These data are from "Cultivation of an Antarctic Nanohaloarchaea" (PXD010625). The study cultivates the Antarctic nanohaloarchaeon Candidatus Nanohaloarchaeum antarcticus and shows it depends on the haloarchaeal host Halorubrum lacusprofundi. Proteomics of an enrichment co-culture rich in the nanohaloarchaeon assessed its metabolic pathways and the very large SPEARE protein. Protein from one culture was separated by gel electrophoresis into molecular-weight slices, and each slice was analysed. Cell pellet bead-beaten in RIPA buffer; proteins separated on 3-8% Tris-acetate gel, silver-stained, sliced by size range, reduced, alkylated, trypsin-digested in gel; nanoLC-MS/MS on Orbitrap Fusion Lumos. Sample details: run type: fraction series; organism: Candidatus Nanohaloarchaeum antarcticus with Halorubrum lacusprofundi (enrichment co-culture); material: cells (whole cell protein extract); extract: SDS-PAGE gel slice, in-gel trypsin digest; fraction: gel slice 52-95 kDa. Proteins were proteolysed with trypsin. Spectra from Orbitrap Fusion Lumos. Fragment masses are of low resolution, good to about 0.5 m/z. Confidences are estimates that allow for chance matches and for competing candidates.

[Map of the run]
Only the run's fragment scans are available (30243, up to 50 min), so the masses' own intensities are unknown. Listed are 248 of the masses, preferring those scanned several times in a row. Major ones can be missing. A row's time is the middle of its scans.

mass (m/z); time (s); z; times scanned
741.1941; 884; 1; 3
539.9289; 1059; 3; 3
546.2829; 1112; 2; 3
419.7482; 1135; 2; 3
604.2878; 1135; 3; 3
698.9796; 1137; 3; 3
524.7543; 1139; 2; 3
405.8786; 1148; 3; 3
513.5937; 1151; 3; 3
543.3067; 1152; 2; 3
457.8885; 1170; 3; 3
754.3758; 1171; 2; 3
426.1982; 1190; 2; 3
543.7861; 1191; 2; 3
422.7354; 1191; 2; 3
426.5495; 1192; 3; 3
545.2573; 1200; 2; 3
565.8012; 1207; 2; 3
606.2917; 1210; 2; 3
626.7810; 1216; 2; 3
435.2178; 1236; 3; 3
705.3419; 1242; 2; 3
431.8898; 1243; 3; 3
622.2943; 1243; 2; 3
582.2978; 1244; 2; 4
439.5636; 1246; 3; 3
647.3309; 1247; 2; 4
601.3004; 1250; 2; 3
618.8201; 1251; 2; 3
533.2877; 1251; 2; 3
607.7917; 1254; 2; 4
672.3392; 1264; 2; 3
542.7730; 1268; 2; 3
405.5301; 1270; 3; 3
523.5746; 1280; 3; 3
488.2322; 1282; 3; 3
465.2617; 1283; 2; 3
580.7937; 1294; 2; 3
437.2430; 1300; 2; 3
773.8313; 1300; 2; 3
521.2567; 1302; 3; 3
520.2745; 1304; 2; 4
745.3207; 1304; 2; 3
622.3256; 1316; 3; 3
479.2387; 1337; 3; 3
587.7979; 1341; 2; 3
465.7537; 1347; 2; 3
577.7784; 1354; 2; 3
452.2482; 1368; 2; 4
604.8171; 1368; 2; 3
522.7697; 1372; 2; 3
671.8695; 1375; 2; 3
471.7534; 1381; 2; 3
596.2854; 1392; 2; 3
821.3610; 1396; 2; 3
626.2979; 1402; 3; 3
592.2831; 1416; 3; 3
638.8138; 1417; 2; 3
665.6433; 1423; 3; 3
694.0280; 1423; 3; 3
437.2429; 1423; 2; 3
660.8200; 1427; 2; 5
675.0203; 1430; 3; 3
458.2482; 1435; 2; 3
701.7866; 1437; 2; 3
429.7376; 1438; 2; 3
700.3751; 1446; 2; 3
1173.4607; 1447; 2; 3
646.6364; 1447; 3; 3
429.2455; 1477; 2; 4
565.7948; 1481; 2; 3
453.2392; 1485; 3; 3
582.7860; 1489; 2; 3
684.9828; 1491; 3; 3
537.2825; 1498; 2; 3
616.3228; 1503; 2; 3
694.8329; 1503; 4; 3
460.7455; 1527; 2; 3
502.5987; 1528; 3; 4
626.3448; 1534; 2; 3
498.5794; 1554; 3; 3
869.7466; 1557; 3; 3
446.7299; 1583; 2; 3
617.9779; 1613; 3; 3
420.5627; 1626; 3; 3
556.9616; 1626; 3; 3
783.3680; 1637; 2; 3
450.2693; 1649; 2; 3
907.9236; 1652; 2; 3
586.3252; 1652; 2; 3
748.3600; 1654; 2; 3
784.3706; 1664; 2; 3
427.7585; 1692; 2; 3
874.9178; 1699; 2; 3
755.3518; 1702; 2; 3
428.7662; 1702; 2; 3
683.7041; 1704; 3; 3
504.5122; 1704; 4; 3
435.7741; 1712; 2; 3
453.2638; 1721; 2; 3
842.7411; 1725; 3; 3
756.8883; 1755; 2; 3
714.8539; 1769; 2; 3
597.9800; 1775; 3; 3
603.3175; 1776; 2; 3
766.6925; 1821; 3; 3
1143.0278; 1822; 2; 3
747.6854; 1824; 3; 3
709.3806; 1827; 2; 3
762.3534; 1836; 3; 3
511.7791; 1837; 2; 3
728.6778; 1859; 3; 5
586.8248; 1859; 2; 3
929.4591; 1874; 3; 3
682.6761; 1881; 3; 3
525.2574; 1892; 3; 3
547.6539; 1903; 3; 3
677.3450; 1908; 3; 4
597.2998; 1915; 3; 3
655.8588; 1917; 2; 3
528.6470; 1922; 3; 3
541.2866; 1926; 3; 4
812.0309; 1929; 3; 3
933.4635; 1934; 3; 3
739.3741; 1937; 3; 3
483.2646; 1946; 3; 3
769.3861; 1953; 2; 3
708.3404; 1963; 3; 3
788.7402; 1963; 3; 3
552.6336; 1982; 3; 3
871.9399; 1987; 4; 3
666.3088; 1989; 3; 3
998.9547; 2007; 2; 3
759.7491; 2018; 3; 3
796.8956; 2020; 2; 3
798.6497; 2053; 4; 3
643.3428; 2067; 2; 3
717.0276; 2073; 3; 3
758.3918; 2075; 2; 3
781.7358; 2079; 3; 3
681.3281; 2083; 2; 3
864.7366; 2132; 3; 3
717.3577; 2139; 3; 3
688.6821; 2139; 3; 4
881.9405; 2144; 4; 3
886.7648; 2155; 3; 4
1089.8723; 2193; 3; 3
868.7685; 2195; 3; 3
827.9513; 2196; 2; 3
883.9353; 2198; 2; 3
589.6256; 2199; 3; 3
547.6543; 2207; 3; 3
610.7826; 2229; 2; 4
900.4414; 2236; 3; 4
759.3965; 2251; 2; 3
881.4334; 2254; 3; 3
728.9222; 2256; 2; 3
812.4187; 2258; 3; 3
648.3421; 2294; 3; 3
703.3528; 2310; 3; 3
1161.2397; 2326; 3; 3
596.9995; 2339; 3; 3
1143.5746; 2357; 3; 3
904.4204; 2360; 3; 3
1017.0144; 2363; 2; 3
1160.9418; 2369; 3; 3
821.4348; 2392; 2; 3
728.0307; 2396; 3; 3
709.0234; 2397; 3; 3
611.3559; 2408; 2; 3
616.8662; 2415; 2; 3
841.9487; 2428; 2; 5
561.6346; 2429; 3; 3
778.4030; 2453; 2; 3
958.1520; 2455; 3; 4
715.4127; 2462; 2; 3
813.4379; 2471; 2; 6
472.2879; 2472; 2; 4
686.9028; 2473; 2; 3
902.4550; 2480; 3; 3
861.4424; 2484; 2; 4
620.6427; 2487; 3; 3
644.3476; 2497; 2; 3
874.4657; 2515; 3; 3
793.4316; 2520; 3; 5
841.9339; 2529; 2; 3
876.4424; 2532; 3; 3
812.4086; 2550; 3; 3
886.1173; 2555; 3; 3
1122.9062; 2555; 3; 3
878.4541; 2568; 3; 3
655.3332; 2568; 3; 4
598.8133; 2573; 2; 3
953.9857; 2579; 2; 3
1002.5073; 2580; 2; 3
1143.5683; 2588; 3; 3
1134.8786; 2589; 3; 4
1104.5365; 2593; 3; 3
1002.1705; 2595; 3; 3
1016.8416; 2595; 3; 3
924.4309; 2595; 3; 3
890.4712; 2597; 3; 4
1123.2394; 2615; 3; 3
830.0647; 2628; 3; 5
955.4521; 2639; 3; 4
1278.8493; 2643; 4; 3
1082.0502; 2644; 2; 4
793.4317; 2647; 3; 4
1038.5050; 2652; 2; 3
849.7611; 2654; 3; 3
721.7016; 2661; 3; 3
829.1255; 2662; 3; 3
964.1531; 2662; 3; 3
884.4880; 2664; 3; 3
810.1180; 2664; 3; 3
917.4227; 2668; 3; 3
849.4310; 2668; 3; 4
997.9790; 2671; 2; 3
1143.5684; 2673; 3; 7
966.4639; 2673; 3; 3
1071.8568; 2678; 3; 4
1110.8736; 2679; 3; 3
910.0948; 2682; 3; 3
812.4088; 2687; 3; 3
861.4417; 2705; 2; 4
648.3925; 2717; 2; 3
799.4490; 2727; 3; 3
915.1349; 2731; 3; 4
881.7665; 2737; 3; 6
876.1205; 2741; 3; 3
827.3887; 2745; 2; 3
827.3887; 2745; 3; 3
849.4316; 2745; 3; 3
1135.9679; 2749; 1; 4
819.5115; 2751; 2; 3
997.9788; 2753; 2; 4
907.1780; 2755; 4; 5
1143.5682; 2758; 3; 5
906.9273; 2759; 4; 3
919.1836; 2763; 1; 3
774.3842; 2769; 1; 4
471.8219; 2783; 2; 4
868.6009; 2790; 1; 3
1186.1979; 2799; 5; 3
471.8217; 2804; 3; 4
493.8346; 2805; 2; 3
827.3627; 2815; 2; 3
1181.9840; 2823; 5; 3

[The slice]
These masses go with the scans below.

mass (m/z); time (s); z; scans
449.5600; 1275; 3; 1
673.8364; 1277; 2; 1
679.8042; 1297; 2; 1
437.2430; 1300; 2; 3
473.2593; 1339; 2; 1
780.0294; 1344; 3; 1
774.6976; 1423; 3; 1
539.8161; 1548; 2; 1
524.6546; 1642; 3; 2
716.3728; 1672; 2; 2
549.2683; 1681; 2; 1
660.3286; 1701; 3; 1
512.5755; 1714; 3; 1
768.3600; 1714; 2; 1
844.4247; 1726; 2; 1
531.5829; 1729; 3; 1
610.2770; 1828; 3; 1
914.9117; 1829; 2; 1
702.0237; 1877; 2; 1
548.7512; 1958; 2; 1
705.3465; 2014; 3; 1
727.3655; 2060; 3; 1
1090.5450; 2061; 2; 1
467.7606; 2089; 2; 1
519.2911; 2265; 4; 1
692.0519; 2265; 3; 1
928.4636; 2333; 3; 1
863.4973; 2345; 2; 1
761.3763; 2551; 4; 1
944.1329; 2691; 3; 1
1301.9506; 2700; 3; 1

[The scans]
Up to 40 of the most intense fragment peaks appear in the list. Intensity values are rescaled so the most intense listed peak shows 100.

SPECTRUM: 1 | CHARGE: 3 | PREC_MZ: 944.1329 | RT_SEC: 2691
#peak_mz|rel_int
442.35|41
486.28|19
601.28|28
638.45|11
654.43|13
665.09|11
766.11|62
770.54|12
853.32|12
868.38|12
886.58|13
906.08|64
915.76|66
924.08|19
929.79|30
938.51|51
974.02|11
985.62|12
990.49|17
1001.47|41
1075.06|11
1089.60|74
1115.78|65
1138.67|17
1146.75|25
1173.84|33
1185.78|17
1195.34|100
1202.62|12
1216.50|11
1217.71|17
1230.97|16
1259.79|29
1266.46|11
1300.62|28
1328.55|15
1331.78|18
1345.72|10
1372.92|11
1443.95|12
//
Proposed sequence: DRVDDTIADAIDFLRETTEPDGLPR
Estimated probability: 0.99
Fragment matches: b21²⁺ (1195.34), y16²⁺ (915.76), y20²⁺ (1115.78), y24³⁺ (906.08), y13²⁺ (766.11), precursor-H2O³⁺ (938.51), y4 (442.35), b9 (1001.47), b5 (601.28), b12 (1300.62), b4 (486.28), y22²⁺ (1230.97), b24²⁺ (1328.55), y6 (654.43), b8 or b24³⁺ (886.58), y9 (985.62), b8-H2O (868.38), b17²⁺ (974.02)

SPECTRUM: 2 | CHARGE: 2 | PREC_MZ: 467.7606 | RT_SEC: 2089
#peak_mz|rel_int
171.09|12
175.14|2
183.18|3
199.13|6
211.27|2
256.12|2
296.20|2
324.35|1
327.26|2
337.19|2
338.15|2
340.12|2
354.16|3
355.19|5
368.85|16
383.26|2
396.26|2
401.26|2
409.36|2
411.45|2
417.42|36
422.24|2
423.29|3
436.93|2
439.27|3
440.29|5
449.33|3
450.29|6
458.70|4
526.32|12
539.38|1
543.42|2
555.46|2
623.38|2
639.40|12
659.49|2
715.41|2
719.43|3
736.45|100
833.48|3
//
Proposed sequence: TPPLGFFR
Estimated probability: 0.90
Fragment matches: y6 (736.45), y7²⁺ (417.42), y6²⁺ (368.85), y5 (639.40), a2 (171.09), y4 (526.32), b2 (199.13), precursor-H2O²⁺ (458.70), y6-NH3 (719.43), y7 (833.48), y1 (175.14)

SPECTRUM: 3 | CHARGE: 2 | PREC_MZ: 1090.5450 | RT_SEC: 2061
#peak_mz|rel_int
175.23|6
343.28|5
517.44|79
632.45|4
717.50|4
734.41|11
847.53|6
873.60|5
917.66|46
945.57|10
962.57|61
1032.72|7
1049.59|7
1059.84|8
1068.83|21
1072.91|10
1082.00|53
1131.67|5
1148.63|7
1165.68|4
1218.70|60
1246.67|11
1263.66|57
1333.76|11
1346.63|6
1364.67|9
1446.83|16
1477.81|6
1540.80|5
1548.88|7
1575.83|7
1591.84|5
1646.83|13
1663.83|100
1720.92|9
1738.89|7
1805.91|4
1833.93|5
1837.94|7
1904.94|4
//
Proposed sequence: RGEVYEIDSVDTIADGIATR
Estimated probability: 0.99
Fragment matches: b15 (1663.83), y5 (517.44), b8 (962.57), y12 (1218.70), b11 (1263.66), precursor-H2O²⁺ (1082.00), y9 (917.66), y14 (1446.83), b15-NH3 (1646.83), b11-NH3 (1246.67), b6 (734.41), y13 (1333.76), b8-NH3 (945.57), b12 (1364.67), b16 (1720.92), y15 (1575.83), b9 (1049.59), b14 (1548.88), y17 (1837.94), b10 (1148.63), y16 (1738.89), b12-H2O (1346.63), b7 (847.53), y1 (175.23), b13 (1477.81), b17 (1833.93), b3 (343.28), a17 (1805.91), y6 (632.45), b6-NH3 (717.50), b18 (1904.94)

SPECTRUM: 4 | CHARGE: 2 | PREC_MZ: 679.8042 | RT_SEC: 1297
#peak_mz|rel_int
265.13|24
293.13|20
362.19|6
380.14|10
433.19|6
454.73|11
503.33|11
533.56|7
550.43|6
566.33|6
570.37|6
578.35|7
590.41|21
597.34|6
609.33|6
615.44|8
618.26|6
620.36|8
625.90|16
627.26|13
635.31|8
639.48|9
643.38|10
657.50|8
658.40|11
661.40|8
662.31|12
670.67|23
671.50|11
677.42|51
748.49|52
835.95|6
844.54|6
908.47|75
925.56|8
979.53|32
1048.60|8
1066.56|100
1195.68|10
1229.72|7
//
Proposed sequence: YESAC[Carbamidomethyl]ASSGTAVR
Estimated probability: 0.99
Fragment matches: y11 (1066.56), y9 (908.47), y8 (748.49), y7 (677.42), y10 (979.53), a2 (265.13), precursor-H2O²⁺ (670.67), y6 (590.41), b2 (293.13), y5 (503.33), y9²⁺ (454.73), y12 (1195.68), b3 (380.14), y11-H2O (1048.60), b3-H2O (362.19), b4-H2O (433.19)

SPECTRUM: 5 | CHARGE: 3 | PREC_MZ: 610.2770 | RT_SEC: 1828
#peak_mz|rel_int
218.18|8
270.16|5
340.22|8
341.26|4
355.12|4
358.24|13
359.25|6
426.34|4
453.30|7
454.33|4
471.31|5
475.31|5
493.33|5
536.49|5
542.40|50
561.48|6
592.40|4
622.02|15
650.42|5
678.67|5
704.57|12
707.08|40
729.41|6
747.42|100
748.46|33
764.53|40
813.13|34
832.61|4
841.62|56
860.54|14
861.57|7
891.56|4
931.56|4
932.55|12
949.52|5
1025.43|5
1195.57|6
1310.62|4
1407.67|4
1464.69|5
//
Proposed sequence: FGPDGISYRLDDC[Carbamidomethyl]DAK
Estimated probability: 0.99
Fragment matches: y15²⁺ (841.62), y14³⁺ (542.40), y13²⁺ (764.53), y12²⁺ (707.08), y14²⁺ (813.13), y10²⁺ (622.02), y2 (218.18), y15³⁺ (561.48), y4-H2O (475.31), y4 (493.33), y11²⁺ (678.67)

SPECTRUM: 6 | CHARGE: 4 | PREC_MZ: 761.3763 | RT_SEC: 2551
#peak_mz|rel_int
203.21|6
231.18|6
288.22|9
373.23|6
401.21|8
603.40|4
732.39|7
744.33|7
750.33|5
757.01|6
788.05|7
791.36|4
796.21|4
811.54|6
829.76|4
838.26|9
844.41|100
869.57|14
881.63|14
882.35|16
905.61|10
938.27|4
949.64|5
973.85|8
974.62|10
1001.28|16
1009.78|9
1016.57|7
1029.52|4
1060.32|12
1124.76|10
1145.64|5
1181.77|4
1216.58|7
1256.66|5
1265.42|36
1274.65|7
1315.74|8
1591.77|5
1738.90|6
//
Proposed sequence: TEGIIPALETAHAFGFLEEFHEELGER
Estimated probability: 0.99
Fragment matches: y22²⁺ (1265.42), y17-NH3²⁺ (1001.28), y23³⁺ (881.63), y7 (869.57), y18²⁺ (1060.32), y19²⁺ (1124.76), y15²⁺ (905.61), b3 (288.22), y17²⁺ (1009.78), b4 (401.21), y6 (732.39), y21²⁺ (1216.58), y8 (1016.57), y10 (1274.65), a4 (373.23), y21³⁺ (811.54), y14 (1738.90), precursor-H2O⁴⁺ (757.01), b2 (231.18), a2 (203.21), y9 (1145.64), b18²⁺ (949.64), y19³⁺ (750.33), y13 (1591.77), y25³⁺ (938.27), y5 (603.40)

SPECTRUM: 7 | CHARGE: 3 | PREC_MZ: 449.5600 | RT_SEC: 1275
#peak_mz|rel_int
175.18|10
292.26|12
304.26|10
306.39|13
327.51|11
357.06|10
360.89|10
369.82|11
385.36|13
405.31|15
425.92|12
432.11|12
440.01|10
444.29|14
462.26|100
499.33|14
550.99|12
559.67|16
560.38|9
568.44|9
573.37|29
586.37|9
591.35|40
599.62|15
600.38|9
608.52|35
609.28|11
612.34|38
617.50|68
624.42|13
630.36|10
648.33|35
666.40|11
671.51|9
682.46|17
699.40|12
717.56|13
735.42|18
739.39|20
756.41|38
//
Proposed sequence: LDRLNSGEGTER
Estimated probability: 0.99
Fragment matches: y4 (462.26), y11²⁺ (617.50), y5 (591.35), b5 (612.34), b7 (756.41), y11-H2O²⁺ (608.52), y6 (648.33), y7 (735.42), y3 (405.31), b3 (385.36), b6 (699.40), b7-H2O²⁺ (369.82), y2 (304.26), y6-H2O (630.36), y1 (175.18)

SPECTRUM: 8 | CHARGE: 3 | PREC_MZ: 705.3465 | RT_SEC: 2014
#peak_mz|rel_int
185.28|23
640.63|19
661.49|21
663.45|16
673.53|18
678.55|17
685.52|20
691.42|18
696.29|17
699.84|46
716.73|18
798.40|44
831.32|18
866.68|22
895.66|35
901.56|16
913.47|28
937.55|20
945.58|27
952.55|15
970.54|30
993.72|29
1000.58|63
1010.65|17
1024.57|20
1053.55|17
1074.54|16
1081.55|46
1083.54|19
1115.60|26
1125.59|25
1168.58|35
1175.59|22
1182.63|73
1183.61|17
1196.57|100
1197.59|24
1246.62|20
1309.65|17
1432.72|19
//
Proposed sequence: KPVEEVWATEFHEELDR
Estimated probability: 0.99
Fragment matches: y6 (798.40), y14²⁺ (895.66), b16²⁺ (970.54), y16²⁺ (993.72), y7 (945.58), y9 (1175.59), y5 (661.49), y10 (1246.62), y11 (1432.72), y13²⁺ (831.32), y11²⁺ (716.73), y8 (1074.54)

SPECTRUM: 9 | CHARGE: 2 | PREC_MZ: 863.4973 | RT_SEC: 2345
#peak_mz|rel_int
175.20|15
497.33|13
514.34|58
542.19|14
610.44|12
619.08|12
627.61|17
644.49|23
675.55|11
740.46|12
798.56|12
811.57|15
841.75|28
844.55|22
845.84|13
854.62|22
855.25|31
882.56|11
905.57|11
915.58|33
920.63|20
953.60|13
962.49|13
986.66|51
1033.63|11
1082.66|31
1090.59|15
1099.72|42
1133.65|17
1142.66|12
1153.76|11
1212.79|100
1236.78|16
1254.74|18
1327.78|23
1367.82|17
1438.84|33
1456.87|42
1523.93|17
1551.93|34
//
Proposed sequence: LREDLLAAAEATIALR
Estimated probability: 0.99
Fragment matches: y12 (1212.79), b4 (514.34), y10 (986.66), y14 (1456.87), y11 (1099.72), b15 (1551.93), y9 (915.58), b14 (1438.84), b10 (1082.66), y6 (644.49), y13 (1327.78), y8 (844.55), b12 (1254.74), a15 (1523.93), b13 (1367.82), b12-H2O (1236.78), b7 (811.57), y1 (175.20), b9 (953.60), b4-NH3 (497.33), b5-NH3 (610.44), b6 (740.46), b11 (1153.76), b8 (882.56)

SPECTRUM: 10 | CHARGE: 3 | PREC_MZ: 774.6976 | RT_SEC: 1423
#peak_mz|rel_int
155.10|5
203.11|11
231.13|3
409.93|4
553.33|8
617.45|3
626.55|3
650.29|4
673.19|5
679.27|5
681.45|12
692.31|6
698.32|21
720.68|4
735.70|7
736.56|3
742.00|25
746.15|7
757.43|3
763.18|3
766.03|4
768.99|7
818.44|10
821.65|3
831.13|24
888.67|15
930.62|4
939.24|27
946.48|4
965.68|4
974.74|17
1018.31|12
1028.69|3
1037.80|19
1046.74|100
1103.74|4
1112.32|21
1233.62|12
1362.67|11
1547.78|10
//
Proposed sequence: VMGSATDIGSEGD[Carbamidomethyl]VQHKGYGTR
Estimated probability: 0.40
Other contenders: VMGSATDIGSE[Carbamidomethyl]GDVQHKGYGTR (prob. 0.30)
Same sequence; the site is what is uncertain.
Fragment matches (best match): y20²⁺ (1046.74), y17²⁺ (939.24), y21³⁺ (742.00), y15²⁺ (831.13), y20³⁺ (698.32), y21²⁺ (1112.32), y20-H2O²⁺ (1037.80), y18²⁺ (974.74), y16²⁺ (888.67), y19²⁺ (1018.31), y6 (681.45), a2 (203.11), y14 (1547.78), y7 (818.44), y5 (553.33), y13²⁺ (746.15), precursor-H2O³⁺ (768.99), y19³⁺ (679.27), y8 (946.48), y7²⁺ (409.93), y18³⁺ (650.29), y18-H2O²⁺ (965.68), y9-NH3 (1028.69), b2 (231.13), y17³⁺ (626.55), b8-H2O (757.43), b16²⁺ (821.65)

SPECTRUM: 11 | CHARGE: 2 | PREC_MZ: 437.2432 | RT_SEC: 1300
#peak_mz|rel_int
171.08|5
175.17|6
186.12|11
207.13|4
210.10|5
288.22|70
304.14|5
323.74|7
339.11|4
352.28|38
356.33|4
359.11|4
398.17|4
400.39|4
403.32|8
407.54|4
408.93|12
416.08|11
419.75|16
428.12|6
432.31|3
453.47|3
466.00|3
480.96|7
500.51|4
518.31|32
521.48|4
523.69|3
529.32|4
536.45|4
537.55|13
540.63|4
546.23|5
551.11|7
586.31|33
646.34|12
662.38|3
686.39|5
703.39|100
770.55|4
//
Proposed sequence: GIGKDDIR
Estimated probability: 0.50
Other contenders: GLGKDDIR (prob. 0.50)
These differ only by I and L, which have the same mass.
Fragment matches (best match): y6 (703.39), y2 (288.22), y6²⁺ (352.28), b6 (586.31), y4 (518.31), y7²⁺ (408.93), y5 (646.34), y3 (403.32), y5²⁺ (323.74), y1 (175.17), b3-H2O (210.10), b2 (171.08), y6-NH3 (686.39), b4 (356.33)

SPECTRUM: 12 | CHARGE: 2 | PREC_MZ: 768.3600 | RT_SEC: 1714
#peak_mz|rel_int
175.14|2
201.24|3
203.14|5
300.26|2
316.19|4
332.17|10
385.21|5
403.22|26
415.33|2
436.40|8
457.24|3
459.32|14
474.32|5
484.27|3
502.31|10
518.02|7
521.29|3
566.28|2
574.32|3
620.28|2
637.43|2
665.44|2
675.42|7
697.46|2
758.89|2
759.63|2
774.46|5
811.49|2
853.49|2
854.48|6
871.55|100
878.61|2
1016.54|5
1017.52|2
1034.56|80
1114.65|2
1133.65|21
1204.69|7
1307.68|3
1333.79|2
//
Proposed sequence: SDEAVYPVTDHFR
Estimated probability: 0.99
Fragment matches: y7 (871.55), y8 (1034.56), b4 (403.22), y9 (1133.65), y3 (459.32), b5 (502.31), b3 (332.17), y7²⁺ (436.40), y10 (1204.69), y8²⁺ (518.02), y5 (675.42), y7-NH3 (854.48), y8-H2O (1016.54), b2 (203.14), y6 (774.46), a5 (474.32), b4-H2O (385.21), b5-H2O (484.27), y4 (574.32), b6 (665.44), y7-H2O (853.49)

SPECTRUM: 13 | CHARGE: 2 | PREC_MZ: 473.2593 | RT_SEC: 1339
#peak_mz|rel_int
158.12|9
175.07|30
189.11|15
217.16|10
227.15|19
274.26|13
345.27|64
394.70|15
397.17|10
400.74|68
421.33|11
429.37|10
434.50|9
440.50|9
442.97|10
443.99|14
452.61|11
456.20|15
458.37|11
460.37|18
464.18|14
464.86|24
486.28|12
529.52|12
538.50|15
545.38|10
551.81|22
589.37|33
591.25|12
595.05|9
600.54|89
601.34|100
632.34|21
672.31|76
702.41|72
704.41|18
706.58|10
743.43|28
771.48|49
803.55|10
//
Proposed sequence: SRLEDAVR
Estimated probability: 0.99
Fragment matches: b5 (601.34), b6 (672.31), y6 (702.41), y3 (345.27), b7 (771.48), y5 (589.37), y1 (175.07), a7 (743.43), b2-NH3 (227.15), y4 (460.37), precursor-H2O²⁺ (464.18), y2 (274.26), b4 (486.28), y1-NH3 (158.12)

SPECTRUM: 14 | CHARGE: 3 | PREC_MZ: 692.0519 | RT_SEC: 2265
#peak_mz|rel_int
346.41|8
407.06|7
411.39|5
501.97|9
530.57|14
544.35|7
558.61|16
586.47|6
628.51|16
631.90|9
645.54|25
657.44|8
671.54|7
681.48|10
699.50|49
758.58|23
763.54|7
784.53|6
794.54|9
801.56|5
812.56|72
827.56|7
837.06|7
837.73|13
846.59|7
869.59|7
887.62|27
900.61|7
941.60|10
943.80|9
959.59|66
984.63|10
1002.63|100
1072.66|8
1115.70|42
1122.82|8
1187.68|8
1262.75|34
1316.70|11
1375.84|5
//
Proposed sequence: not identified

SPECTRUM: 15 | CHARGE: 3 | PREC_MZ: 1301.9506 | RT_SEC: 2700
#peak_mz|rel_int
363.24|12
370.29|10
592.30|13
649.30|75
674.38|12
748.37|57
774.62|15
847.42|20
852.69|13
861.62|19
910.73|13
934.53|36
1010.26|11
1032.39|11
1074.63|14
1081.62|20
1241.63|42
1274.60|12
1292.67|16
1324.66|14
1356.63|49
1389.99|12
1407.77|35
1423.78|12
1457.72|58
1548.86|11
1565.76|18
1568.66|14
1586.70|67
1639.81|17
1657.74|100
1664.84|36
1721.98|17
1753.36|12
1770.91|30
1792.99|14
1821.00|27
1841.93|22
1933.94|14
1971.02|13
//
Proposed sequence: GALGVFEDERFADGTVGVLEAIAETDC[Carbamidomethyl]FSVVGGGDTSR
Estimated probability: 0.99
Fragment matches: y16 (1657.74), y7 (649.30), y15 (1586.70), y14 (1457.72), y8 (748.37), y13 (1356.63), y12 (1241.63), b16 (1664.84), y10 (934.53), b13 (1407.77), y17 (1770.91), b18 (1821.00), y18 (1841.93), y9 (847.42), y11 (1081.62), b17²⁺ (861.62), b15 (1565.76), b17 (1721.98), y16-H2O (1639.81), b12 (1292.67), b15-H2O²⁺ (774.62), a18 (1792.99), y15-H2O (1568.66), b10 (1074.63), b19 (1933.94), y19 (1971.02), y6 (592.30), b25²⁺ or b12-H2O (1274.60), b7 (674.38), y3 (363.24), b20²⁺ (1032.39), a5 (370.29)

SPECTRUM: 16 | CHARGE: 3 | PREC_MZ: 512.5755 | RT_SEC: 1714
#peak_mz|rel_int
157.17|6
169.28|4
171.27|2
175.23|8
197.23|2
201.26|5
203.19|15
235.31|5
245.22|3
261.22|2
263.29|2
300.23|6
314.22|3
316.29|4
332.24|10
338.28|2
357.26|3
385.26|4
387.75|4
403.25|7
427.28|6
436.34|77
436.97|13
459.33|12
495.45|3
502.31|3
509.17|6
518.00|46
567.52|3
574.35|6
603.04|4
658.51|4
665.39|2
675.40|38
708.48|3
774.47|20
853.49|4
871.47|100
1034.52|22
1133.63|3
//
The same neutral mass as scan 12, at another charge and at about the same time. Shared peaks include scan 12's y4, y5, y6, y7, y7²⁺, y8, y8²⁺ and y9.
Proposed sequence: SDEAVYPVTDHFR
Estimated probability: 0.99
Fragment matches: y7 (871.47), y7²⁺ (436.34), y8²⁺ (518.00), y5 (675.40), y8 (1034.52), y6 (774.47), b2 (203.19), y3 (459.33), b3 (332.24), y1 (175.23), b4 (403.25), y1-H2O (157.17), y4 (574.35), y7-H2O²⁺ (427.28), y6²⁺ (387.75), y7-H2O (853.49), b4-H2O (385.26), y10²⁺ (603.04), y9²⁺ (567.52), b5 (502.31), b3-H2O (314.22), y9 (1133.63), b6 (665.39), y5²⁺ (338.28)

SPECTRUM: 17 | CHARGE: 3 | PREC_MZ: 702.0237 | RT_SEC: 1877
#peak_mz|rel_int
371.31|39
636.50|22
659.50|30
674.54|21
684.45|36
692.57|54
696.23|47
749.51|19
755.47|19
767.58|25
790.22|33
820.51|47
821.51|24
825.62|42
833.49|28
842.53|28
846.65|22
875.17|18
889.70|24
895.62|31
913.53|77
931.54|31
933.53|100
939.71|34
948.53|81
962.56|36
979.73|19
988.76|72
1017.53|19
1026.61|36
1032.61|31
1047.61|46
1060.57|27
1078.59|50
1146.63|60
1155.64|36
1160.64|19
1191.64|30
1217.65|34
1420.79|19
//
Proposed sequence: KPTDEIASALEQEGKATGMK
Estimated probability: 0.99
Fragment matches: b9 (913.53), y19²⁺ (988.76), y7 (692.57), y10 (1078.59), precursor-H2O³⁺ (696.23), b10 (1026.61), b6 (684.45), b11 (1155.64), y19³⁺ (659.50), y11 (1191.64), b8 (842.53), y10-H2O (1060.57), y15²⁺ (767.58), y17²⁺ (889.70), y8 (821.51), y14 (1420.79), b19²⁺ or y19-H2O²⁺ (979.73), b7 (755.47)

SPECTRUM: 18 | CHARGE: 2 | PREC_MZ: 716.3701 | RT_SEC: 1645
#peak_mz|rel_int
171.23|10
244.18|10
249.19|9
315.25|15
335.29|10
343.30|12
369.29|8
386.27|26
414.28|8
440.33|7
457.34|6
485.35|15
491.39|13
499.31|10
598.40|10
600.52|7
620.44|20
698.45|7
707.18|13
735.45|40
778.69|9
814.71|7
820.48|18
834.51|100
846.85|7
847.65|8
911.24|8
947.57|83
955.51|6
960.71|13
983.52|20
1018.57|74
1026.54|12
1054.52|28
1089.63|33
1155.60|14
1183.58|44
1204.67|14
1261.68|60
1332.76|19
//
Proposed sequence: VAGDAAIVDEGVTSK
Estimated probability: 0.99
Fragment matches: y8 (834.51), y9 (947.57), y10 (1018.57), y13 (1261.68), y7 (735.45), y11 (1089.63), a5 (386.27), y6 (620.44), y14 (1332.76), b6 (485.35), a4 (315.25), y12 (1204.67), y5 (491.39), b4 (343.30), y3 (335.29), b7 (598.40), b2 (171.23), b5 (414.28), a6 (457.34)

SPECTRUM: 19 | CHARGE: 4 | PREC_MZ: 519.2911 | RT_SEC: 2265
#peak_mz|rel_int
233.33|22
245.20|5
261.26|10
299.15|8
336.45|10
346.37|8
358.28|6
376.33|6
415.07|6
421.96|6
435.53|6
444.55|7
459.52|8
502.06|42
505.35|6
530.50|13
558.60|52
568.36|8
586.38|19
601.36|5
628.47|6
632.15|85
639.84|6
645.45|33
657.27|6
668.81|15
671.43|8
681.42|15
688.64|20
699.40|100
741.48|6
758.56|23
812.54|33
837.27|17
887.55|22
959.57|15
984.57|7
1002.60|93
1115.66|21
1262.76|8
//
Proposed sequence: no confident match

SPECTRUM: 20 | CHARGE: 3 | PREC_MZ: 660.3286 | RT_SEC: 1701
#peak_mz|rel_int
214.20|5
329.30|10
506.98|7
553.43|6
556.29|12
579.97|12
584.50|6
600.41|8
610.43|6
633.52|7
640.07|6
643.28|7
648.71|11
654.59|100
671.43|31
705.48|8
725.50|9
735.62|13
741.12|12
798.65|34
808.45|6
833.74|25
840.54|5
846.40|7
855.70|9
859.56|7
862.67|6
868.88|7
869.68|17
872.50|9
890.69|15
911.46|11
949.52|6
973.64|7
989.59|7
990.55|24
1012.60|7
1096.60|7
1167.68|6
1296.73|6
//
Proposed sequence: QAAIDAIEAGKADAYTENK
Estimated probability: 0.99
Fragment matches: y15²⁺ (798.65), y17²⁺ (890.69), y14²⁺ (741.12), y8 (911.46), y12²⁺ (648.71), y6 (725.50), y13²⁺ (705.48), y10 (1096.60), y12 (1296.73), y11²⁺ (584.50), b6-NH3 (553.43), y12-H2O²⁺ (640.07), y11 (1167.68), y7 (840.54)

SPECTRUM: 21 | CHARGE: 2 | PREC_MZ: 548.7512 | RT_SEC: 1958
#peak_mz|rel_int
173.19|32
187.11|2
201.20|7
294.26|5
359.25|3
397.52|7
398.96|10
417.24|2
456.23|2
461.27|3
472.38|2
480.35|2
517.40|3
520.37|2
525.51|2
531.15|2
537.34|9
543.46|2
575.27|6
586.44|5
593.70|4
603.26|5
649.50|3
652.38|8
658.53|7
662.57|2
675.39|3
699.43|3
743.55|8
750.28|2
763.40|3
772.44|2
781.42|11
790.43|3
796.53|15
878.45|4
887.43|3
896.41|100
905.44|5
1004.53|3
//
Proposed sequence: SIDEDGWFK
Estimated probability: 0.99
Fragment matches: y7 (896.41), a2 (173.19), y6 (781.42), y4 (537.34), y5 (652.38), b2 (201.20), y2 (294.26), y7-H2O (878.45), y6-H2O (763.40), y4-NH3 (520.37), a4 (417.24), y3 (480.35)

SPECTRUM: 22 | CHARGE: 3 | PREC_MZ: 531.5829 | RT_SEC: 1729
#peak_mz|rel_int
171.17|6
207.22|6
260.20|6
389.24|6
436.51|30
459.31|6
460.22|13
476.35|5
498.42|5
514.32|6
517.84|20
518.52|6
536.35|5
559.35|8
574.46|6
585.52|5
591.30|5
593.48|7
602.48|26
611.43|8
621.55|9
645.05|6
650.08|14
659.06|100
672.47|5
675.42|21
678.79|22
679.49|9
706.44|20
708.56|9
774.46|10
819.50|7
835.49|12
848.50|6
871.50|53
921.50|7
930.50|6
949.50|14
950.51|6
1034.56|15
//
Compared with scan 12, this peptide measures about 57.02 Da heavier. Recurring here: that scan's y3, y4, y5, y6, y7, y7²⁺, y8 and y8²⁺. Moved by the same mass: that scan's b2 to 260.20, b3 to 389.24, b4 to 460.22.
Proposed sequence: [Carbamidomethyl]-SDEAVYPVTDHFR
Estimated probability: 0.55
Other contenders: SD[Carbamidomethyl]EAVYPVTDHFR (prob. 0.15)
Same sequence; the site is what is uncertain.
Fragment matches (best match): y7 (871.50), y7²⁺ (436.51), y5 (675.42), y8²⁺ (517.84), y8 (1034.56), b4 (460.22), y6 (774.46), b7 (819.50), y3 (459.31), b3 (389.24), y4 (574.46), b2 (260.20)

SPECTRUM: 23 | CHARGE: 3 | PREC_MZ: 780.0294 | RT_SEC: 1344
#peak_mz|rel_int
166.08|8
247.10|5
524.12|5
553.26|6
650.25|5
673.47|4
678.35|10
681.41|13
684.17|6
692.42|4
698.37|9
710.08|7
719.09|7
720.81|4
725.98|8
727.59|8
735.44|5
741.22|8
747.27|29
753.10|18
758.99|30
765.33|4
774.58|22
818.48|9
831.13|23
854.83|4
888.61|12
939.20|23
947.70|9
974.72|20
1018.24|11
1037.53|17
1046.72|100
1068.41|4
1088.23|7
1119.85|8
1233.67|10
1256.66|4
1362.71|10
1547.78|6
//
Proposed sequence: VM[Oxidation]GSATDIGSEGD[Carbamidomethyl]VQHKGYGTR
Estimated probability: 0.35
Other contenders: VM[Oxidation]GSATDIGSE[Carbamidomethyl]GDVQHKGYGTR (prob. 0.20); VM[Oxidation]GSATDIGSEGDVQH[Carbamidomethyl]KGYGTR (prob. 0.10)
Same sequence; the site is what is uncertain.
Fragment matches (best match): y20²⁺ (1046.72), y21³⁺ (747.27), y15²⁺ (831.13), y17²⁺ (939.20), y14²⁺ (774.58), y18²⁺ (974.72), y20-H2O²⁺ (1037.53), y6 (681.41), y16²⁺ (888.61), y19²⁺ (1018.24), b7 (678.35), y7 (818.48), y20³⁺ (698.37), y21-H2O³⁺ (741.22), y21²⁺ (1119.85), y14 (1547.78), y5 (553.26), b2 (247.10), y11-H2O (1256.66), y14-H2O²⁺ (765.33)

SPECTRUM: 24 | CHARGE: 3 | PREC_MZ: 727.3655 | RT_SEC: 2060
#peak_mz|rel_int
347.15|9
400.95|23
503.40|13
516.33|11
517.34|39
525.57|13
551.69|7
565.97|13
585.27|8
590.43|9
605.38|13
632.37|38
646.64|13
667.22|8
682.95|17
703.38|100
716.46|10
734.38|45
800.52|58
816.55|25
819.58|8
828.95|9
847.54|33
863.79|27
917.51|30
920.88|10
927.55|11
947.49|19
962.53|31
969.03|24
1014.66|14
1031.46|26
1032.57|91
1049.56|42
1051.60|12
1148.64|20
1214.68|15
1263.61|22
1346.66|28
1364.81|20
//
The same neutral mass as scan 3, at another charge and at about the same time. The peaks in common include scan 3's b8, b9, b10, b11, b12, y5, y6 and y9.
Proposed sequence: RGEVYEIDSVDTIADGIATR
Estimated probability: 0.99
Fragment matches: y7 (703.38), y10 (1032.57), b6 (734.38), b9 (1049.56), y5 (517.34), y6 (632.37), b7 (847.54), b8 (962.53), y9 (917.51), b12-H2O (1346.66), b9-H2O (1031.46), y8 (816.55), b11 (1263.61), b12 (1364.81), b10 (1148.64), b12²⁺ (682.95), b5 (605.38), b9²⁺ (525.57), b10-H2O²⁺ (565.97), b6-H2O (716.46), y3 (347.15), y13²⁺ (667.22)

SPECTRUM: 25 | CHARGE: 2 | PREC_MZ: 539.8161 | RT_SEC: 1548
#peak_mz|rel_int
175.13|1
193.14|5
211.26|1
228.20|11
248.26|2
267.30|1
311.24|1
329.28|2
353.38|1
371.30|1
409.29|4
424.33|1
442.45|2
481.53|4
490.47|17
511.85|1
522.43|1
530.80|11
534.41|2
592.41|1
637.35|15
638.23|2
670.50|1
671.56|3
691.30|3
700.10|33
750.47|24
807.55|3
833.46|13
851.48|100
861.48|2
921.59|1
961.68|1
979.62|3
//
Proposed sequence: VKTLVEYAR
Estimated probability: 0.99
Fragment matches: y7 (851.48), y6 (750.47), y8²⁺ (490.47), y5 (637.35), b7 or y7-H2O (833.46), precursor-H2O²⁺ (530.80), b2 (228.20), y8-H2O²⁺ (481.53), y3 (409.29), y8 (979.62), b3 (329.28), y5 isotope (638.23), b4-H2O (424.33), b6 (670.50), y1 (175.13)

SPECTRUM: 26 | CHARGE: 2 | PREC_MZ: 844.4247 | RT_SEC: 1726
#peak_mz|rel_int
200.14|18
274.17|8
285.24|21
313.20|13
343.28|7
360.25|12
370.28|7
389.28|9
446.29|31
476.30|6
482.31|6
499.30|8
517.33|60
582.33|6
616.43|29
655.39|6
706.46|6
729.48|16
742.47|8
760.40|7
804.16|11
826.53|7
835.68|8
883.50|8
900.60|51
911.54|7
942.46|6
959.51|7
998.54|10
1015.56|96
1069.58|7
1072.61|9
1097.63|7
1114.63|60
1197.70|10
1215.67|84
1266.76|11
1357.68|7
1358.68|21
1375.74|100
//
Proposed sequence: AGAIC[Carbamidomethyl]TVDGNLVAGNQK
Estimated probability: 0.99
Fragment matches: y13 (1375.74), y10 (1015.56), y12 (1215.67), y11 (1114.63), y5 (517.33), y9 (900.60), y4 (446.29), y6 (616.43), y13-NH3 (1358.68), a4 (285.24), b3 (200.14), y7 (729.48), b4 (313.20), y10-NH3 (998.54), y12-H2O (1197.70), y3 (389.28), b11 (1072.61), y9-NH3 (883.50), precursor-H2O²⁺ (835.68), y11-NH3 (1097.63), y8-NH3 (826.53), b10 (959.51), a8 (760.40), y13-H2O (1357.68), b7-H2O (655.39), b10-NH3 (942.46)

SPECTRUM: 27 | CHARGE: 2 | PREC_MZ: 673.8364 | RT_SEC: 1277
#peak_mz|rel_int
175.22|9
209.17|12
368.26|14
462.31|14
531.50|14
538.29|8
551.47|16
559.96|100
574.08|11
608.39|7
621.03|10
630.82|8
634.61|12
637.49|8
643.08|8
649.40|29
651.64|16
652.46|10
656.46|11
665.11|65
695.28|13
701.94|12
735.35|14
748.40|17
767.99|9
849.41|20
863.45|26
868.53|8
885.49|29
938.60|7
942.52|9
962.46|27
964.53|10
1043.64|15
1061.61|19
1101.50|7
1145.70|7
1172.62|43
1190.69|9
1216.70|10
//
The same neutral mass as scan 7, in a different charge state and at about the same time. The peaks in common include scan 7's y1, y4 and y7.
Proposed sequence: LDRLNSGEGTER
Estimated probability: 0.99
Fragment matches: y10²⁺ (559.96), precursor-H2O²⁺ (665.11), b11 (1172.62), b8 (885.49), y9 (962.46), y8 (849.41), b10 (1043.64), y4 (462.31), y7 (735.35), b3-NH3 (368.26), y11-NH3 (1216.70), b9 (942.52), y1 (175.22), b8-NH3 (868.53), y10-NH3 (1101.50), y11-H2O²⁺ (608.39)

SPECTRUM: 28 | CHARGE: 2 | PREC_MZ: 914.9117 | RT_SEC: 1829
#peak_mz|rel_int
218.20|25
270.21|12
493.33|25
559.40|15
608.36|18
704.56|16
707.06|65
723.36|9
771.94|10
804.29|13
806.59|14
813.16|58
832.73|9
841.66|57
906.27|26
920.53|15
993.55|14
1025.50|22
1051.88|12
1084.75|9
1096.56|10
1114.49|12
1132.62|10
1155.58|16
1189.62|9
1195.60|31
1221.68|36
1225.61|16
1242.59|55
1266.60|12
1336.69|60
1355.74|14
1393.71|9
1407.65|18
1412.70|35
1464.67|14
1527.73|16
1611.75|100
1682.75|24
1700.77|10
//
The same neutral mass as scan 5, at another charge and at about the same time. Recurring here: scan 5's y2, y4, y12²⁺, y14²⁺ and y15²⁺.
Proposed sequence: FGPDGISYRLDDC[Carbamidomethyl]DAK
Estimated probability: 0.99
Fragment matches: b14 (1611.75), y12²⁺ (707.06), b12 (1336.69), y14²⁺ (813.16), y15²⁺ (841.66), y10 (1242.59), b11 (1221.68), y12 (1412.70), precursor-H2O²⁺ (906.27), y2 (218.20), y4 (493.33), b15 (1682.75), y5 (608.36), y13 (1527.73), y10-NH3 (1225.61), y9 (1155.58), a6 (559.40), b9 (993.55), b14²⁺ (806.59), y11 (1355.74), y6 (723.36)

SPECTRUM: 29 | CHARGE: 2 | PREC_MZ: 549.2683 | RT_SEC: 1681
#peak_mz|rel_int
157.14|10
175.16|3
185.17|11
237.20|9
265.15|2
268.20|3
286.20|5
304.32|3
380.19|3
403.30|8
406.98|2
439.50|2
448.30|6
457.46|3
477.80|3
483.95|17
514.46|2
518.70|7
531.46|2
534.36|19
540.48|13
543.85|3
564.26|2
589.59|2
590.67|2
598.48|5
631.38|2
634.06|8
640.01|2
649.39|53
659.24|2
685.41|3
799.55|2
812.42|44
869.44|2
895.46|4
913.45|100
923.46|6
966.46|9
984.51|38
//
Proposed sequence: LATYDMVER
Estimated probability: 0.99
Fragment matches: y7 (913.45), y5 (649.39), y6 (812.42), y8 (984.51), y4 (534.36), y8-H2O²⁺ (483.95), precursor-H2O²⁺ (540.48), b2 (185.17), a2 or y1-H2O (157.14), y8-H2O (966.46), y3 (403.30), y7-H2O²⁺ (448.30), b8 (923.46), y7²⁺ (457.46), y1 (175.16), y2 (304.32), b3-H2O (268.20), y5-H2O (631.38), b5 (564.26)

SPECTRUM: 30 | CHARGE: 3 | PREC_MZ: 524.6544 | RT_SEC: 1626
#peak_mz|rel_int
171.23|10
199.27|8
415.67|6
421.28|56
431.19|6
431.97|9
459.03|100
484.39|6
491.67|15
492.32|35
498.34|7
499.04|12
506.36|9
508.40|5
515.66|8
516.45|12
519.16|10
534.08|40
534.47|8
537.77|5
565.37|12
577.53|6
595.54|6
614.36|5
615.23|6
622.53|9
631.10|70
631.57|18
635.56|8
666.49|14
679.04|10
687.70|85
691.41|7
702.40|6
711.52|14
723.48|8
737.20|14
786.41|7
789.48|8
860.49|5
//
Proposed sequence: no confident match

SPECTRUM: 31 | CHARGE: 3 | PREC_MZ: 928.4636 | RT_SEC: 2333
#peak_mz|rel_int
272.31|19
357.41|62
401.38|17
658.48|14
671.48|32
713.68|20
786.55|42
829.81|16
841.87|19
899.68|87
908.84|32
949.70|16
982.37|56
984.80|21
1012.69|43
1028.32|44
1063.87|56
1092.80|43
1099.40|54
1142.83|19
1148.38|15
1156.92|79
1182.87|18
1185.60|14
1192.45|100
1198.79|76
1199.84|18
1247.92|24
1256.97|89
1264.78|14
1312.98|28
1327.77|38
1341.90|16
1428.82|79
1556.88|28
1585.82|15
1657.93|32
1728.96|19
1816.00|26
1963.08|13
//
Proposed sequence: TGLEADAYFSATKTEWILDNAEPLK
Estimated probability: 0.99
Fragment matches: y21²⁺ (1192.45), y22²⁺ (1256.97), y8 (899.68), y12 (1428.82), y20²⁺ (1156.92), y10 (1198.79), y3 (357.41), y18²⁺ (1063.87), y17²⁺ (982.37), y19²⁺ (1099.40), y9 (1012.69), y7 (786.55), y11 (1327.77), y6 (671.48), y14 (1657.93), y16²⁺ (908.84), y13 (1556.88), y23²⁺ (1312.98), y16 (1816.00), y22-H2O²⁺ (1247.92), b3 (272.31), y15 (1728.96), y10 isotope (1199.84), b4 (401.38), y24²⁺ (1341.90), y14²⁺ (829.81), b15 (1585.82), b7 (658.48), y17 (1963.08)

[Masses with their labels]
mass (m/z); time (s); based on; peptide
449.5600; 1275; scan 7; LDRLNSGEGTER
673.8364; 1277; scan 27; LDRLNSGEGTER
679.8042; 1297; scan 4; YESAC[Carbamidomethyl]ASSGTAVR
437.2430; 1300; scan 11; GIGKDDIR (I or L uncertain)
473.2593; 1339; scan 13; SRLEDAVR
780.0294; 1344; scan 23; VM[Oxidation]GSATDIGSEGD[Carbamidomethyl]VQHKGYGTR (only a guess)
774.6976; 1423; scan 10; VMGSATDIGSEGD[Carbamidomethyl]VQHKGYGTR (only a guess)
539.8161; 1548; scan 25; VKTLVEYAR
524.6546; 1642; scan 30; unassigned
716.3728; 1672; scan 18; VAGDAAIVDEGVTSK
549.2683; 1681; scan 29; LATYDMVER
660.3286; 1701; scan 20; QAAIDAIEAGKADAYTENK
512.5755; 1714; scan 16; SDEAVYPVTDHFR
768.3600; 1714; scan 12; SDEAVYPVTDHFR
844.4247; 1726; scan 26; AGAIC[Carbamidomethyl]TVDGNLVAGNQK
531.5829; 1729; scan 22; [Carbamidomethyl]-SDEAVYPVTDHFR (uncertain)
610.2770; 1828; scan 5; FGPDGISYRLDDC[Carbamidomethyl]DAK
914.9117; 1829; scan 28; FGPDGISYRLDDC[Carbamidomethyl]DAK
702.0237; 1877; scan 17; KPTDEIASALEQEGKATGMK
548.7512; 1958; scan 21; SIDEDGWFK
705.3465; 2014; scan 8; KPVEEVWATEFHEELDR
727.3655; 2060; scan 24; RGEVYEIDSVDTIADGIATR
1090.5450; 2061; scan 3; RGEVYEIDSVDTIADGIATR
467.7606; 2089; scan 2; TPPLGFFR
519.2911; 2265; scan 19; unassigned
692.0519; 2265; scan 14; unassigned
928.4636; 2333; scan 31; TGLEADAYFSATKTEWILDNAEPLK
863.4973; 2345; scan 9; LREDLLAAAEATIALR
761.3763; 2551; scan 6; TEGIIPALETAHAFGFLEEFHEELGER
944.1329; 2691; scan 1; DRVDDTIADAIDFLRETTEPDGLPR
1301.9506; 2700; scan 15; GALGVFEDERFADGTVGVLEAIAETDC[Carbamidomethyl]FSVVGGGDTSR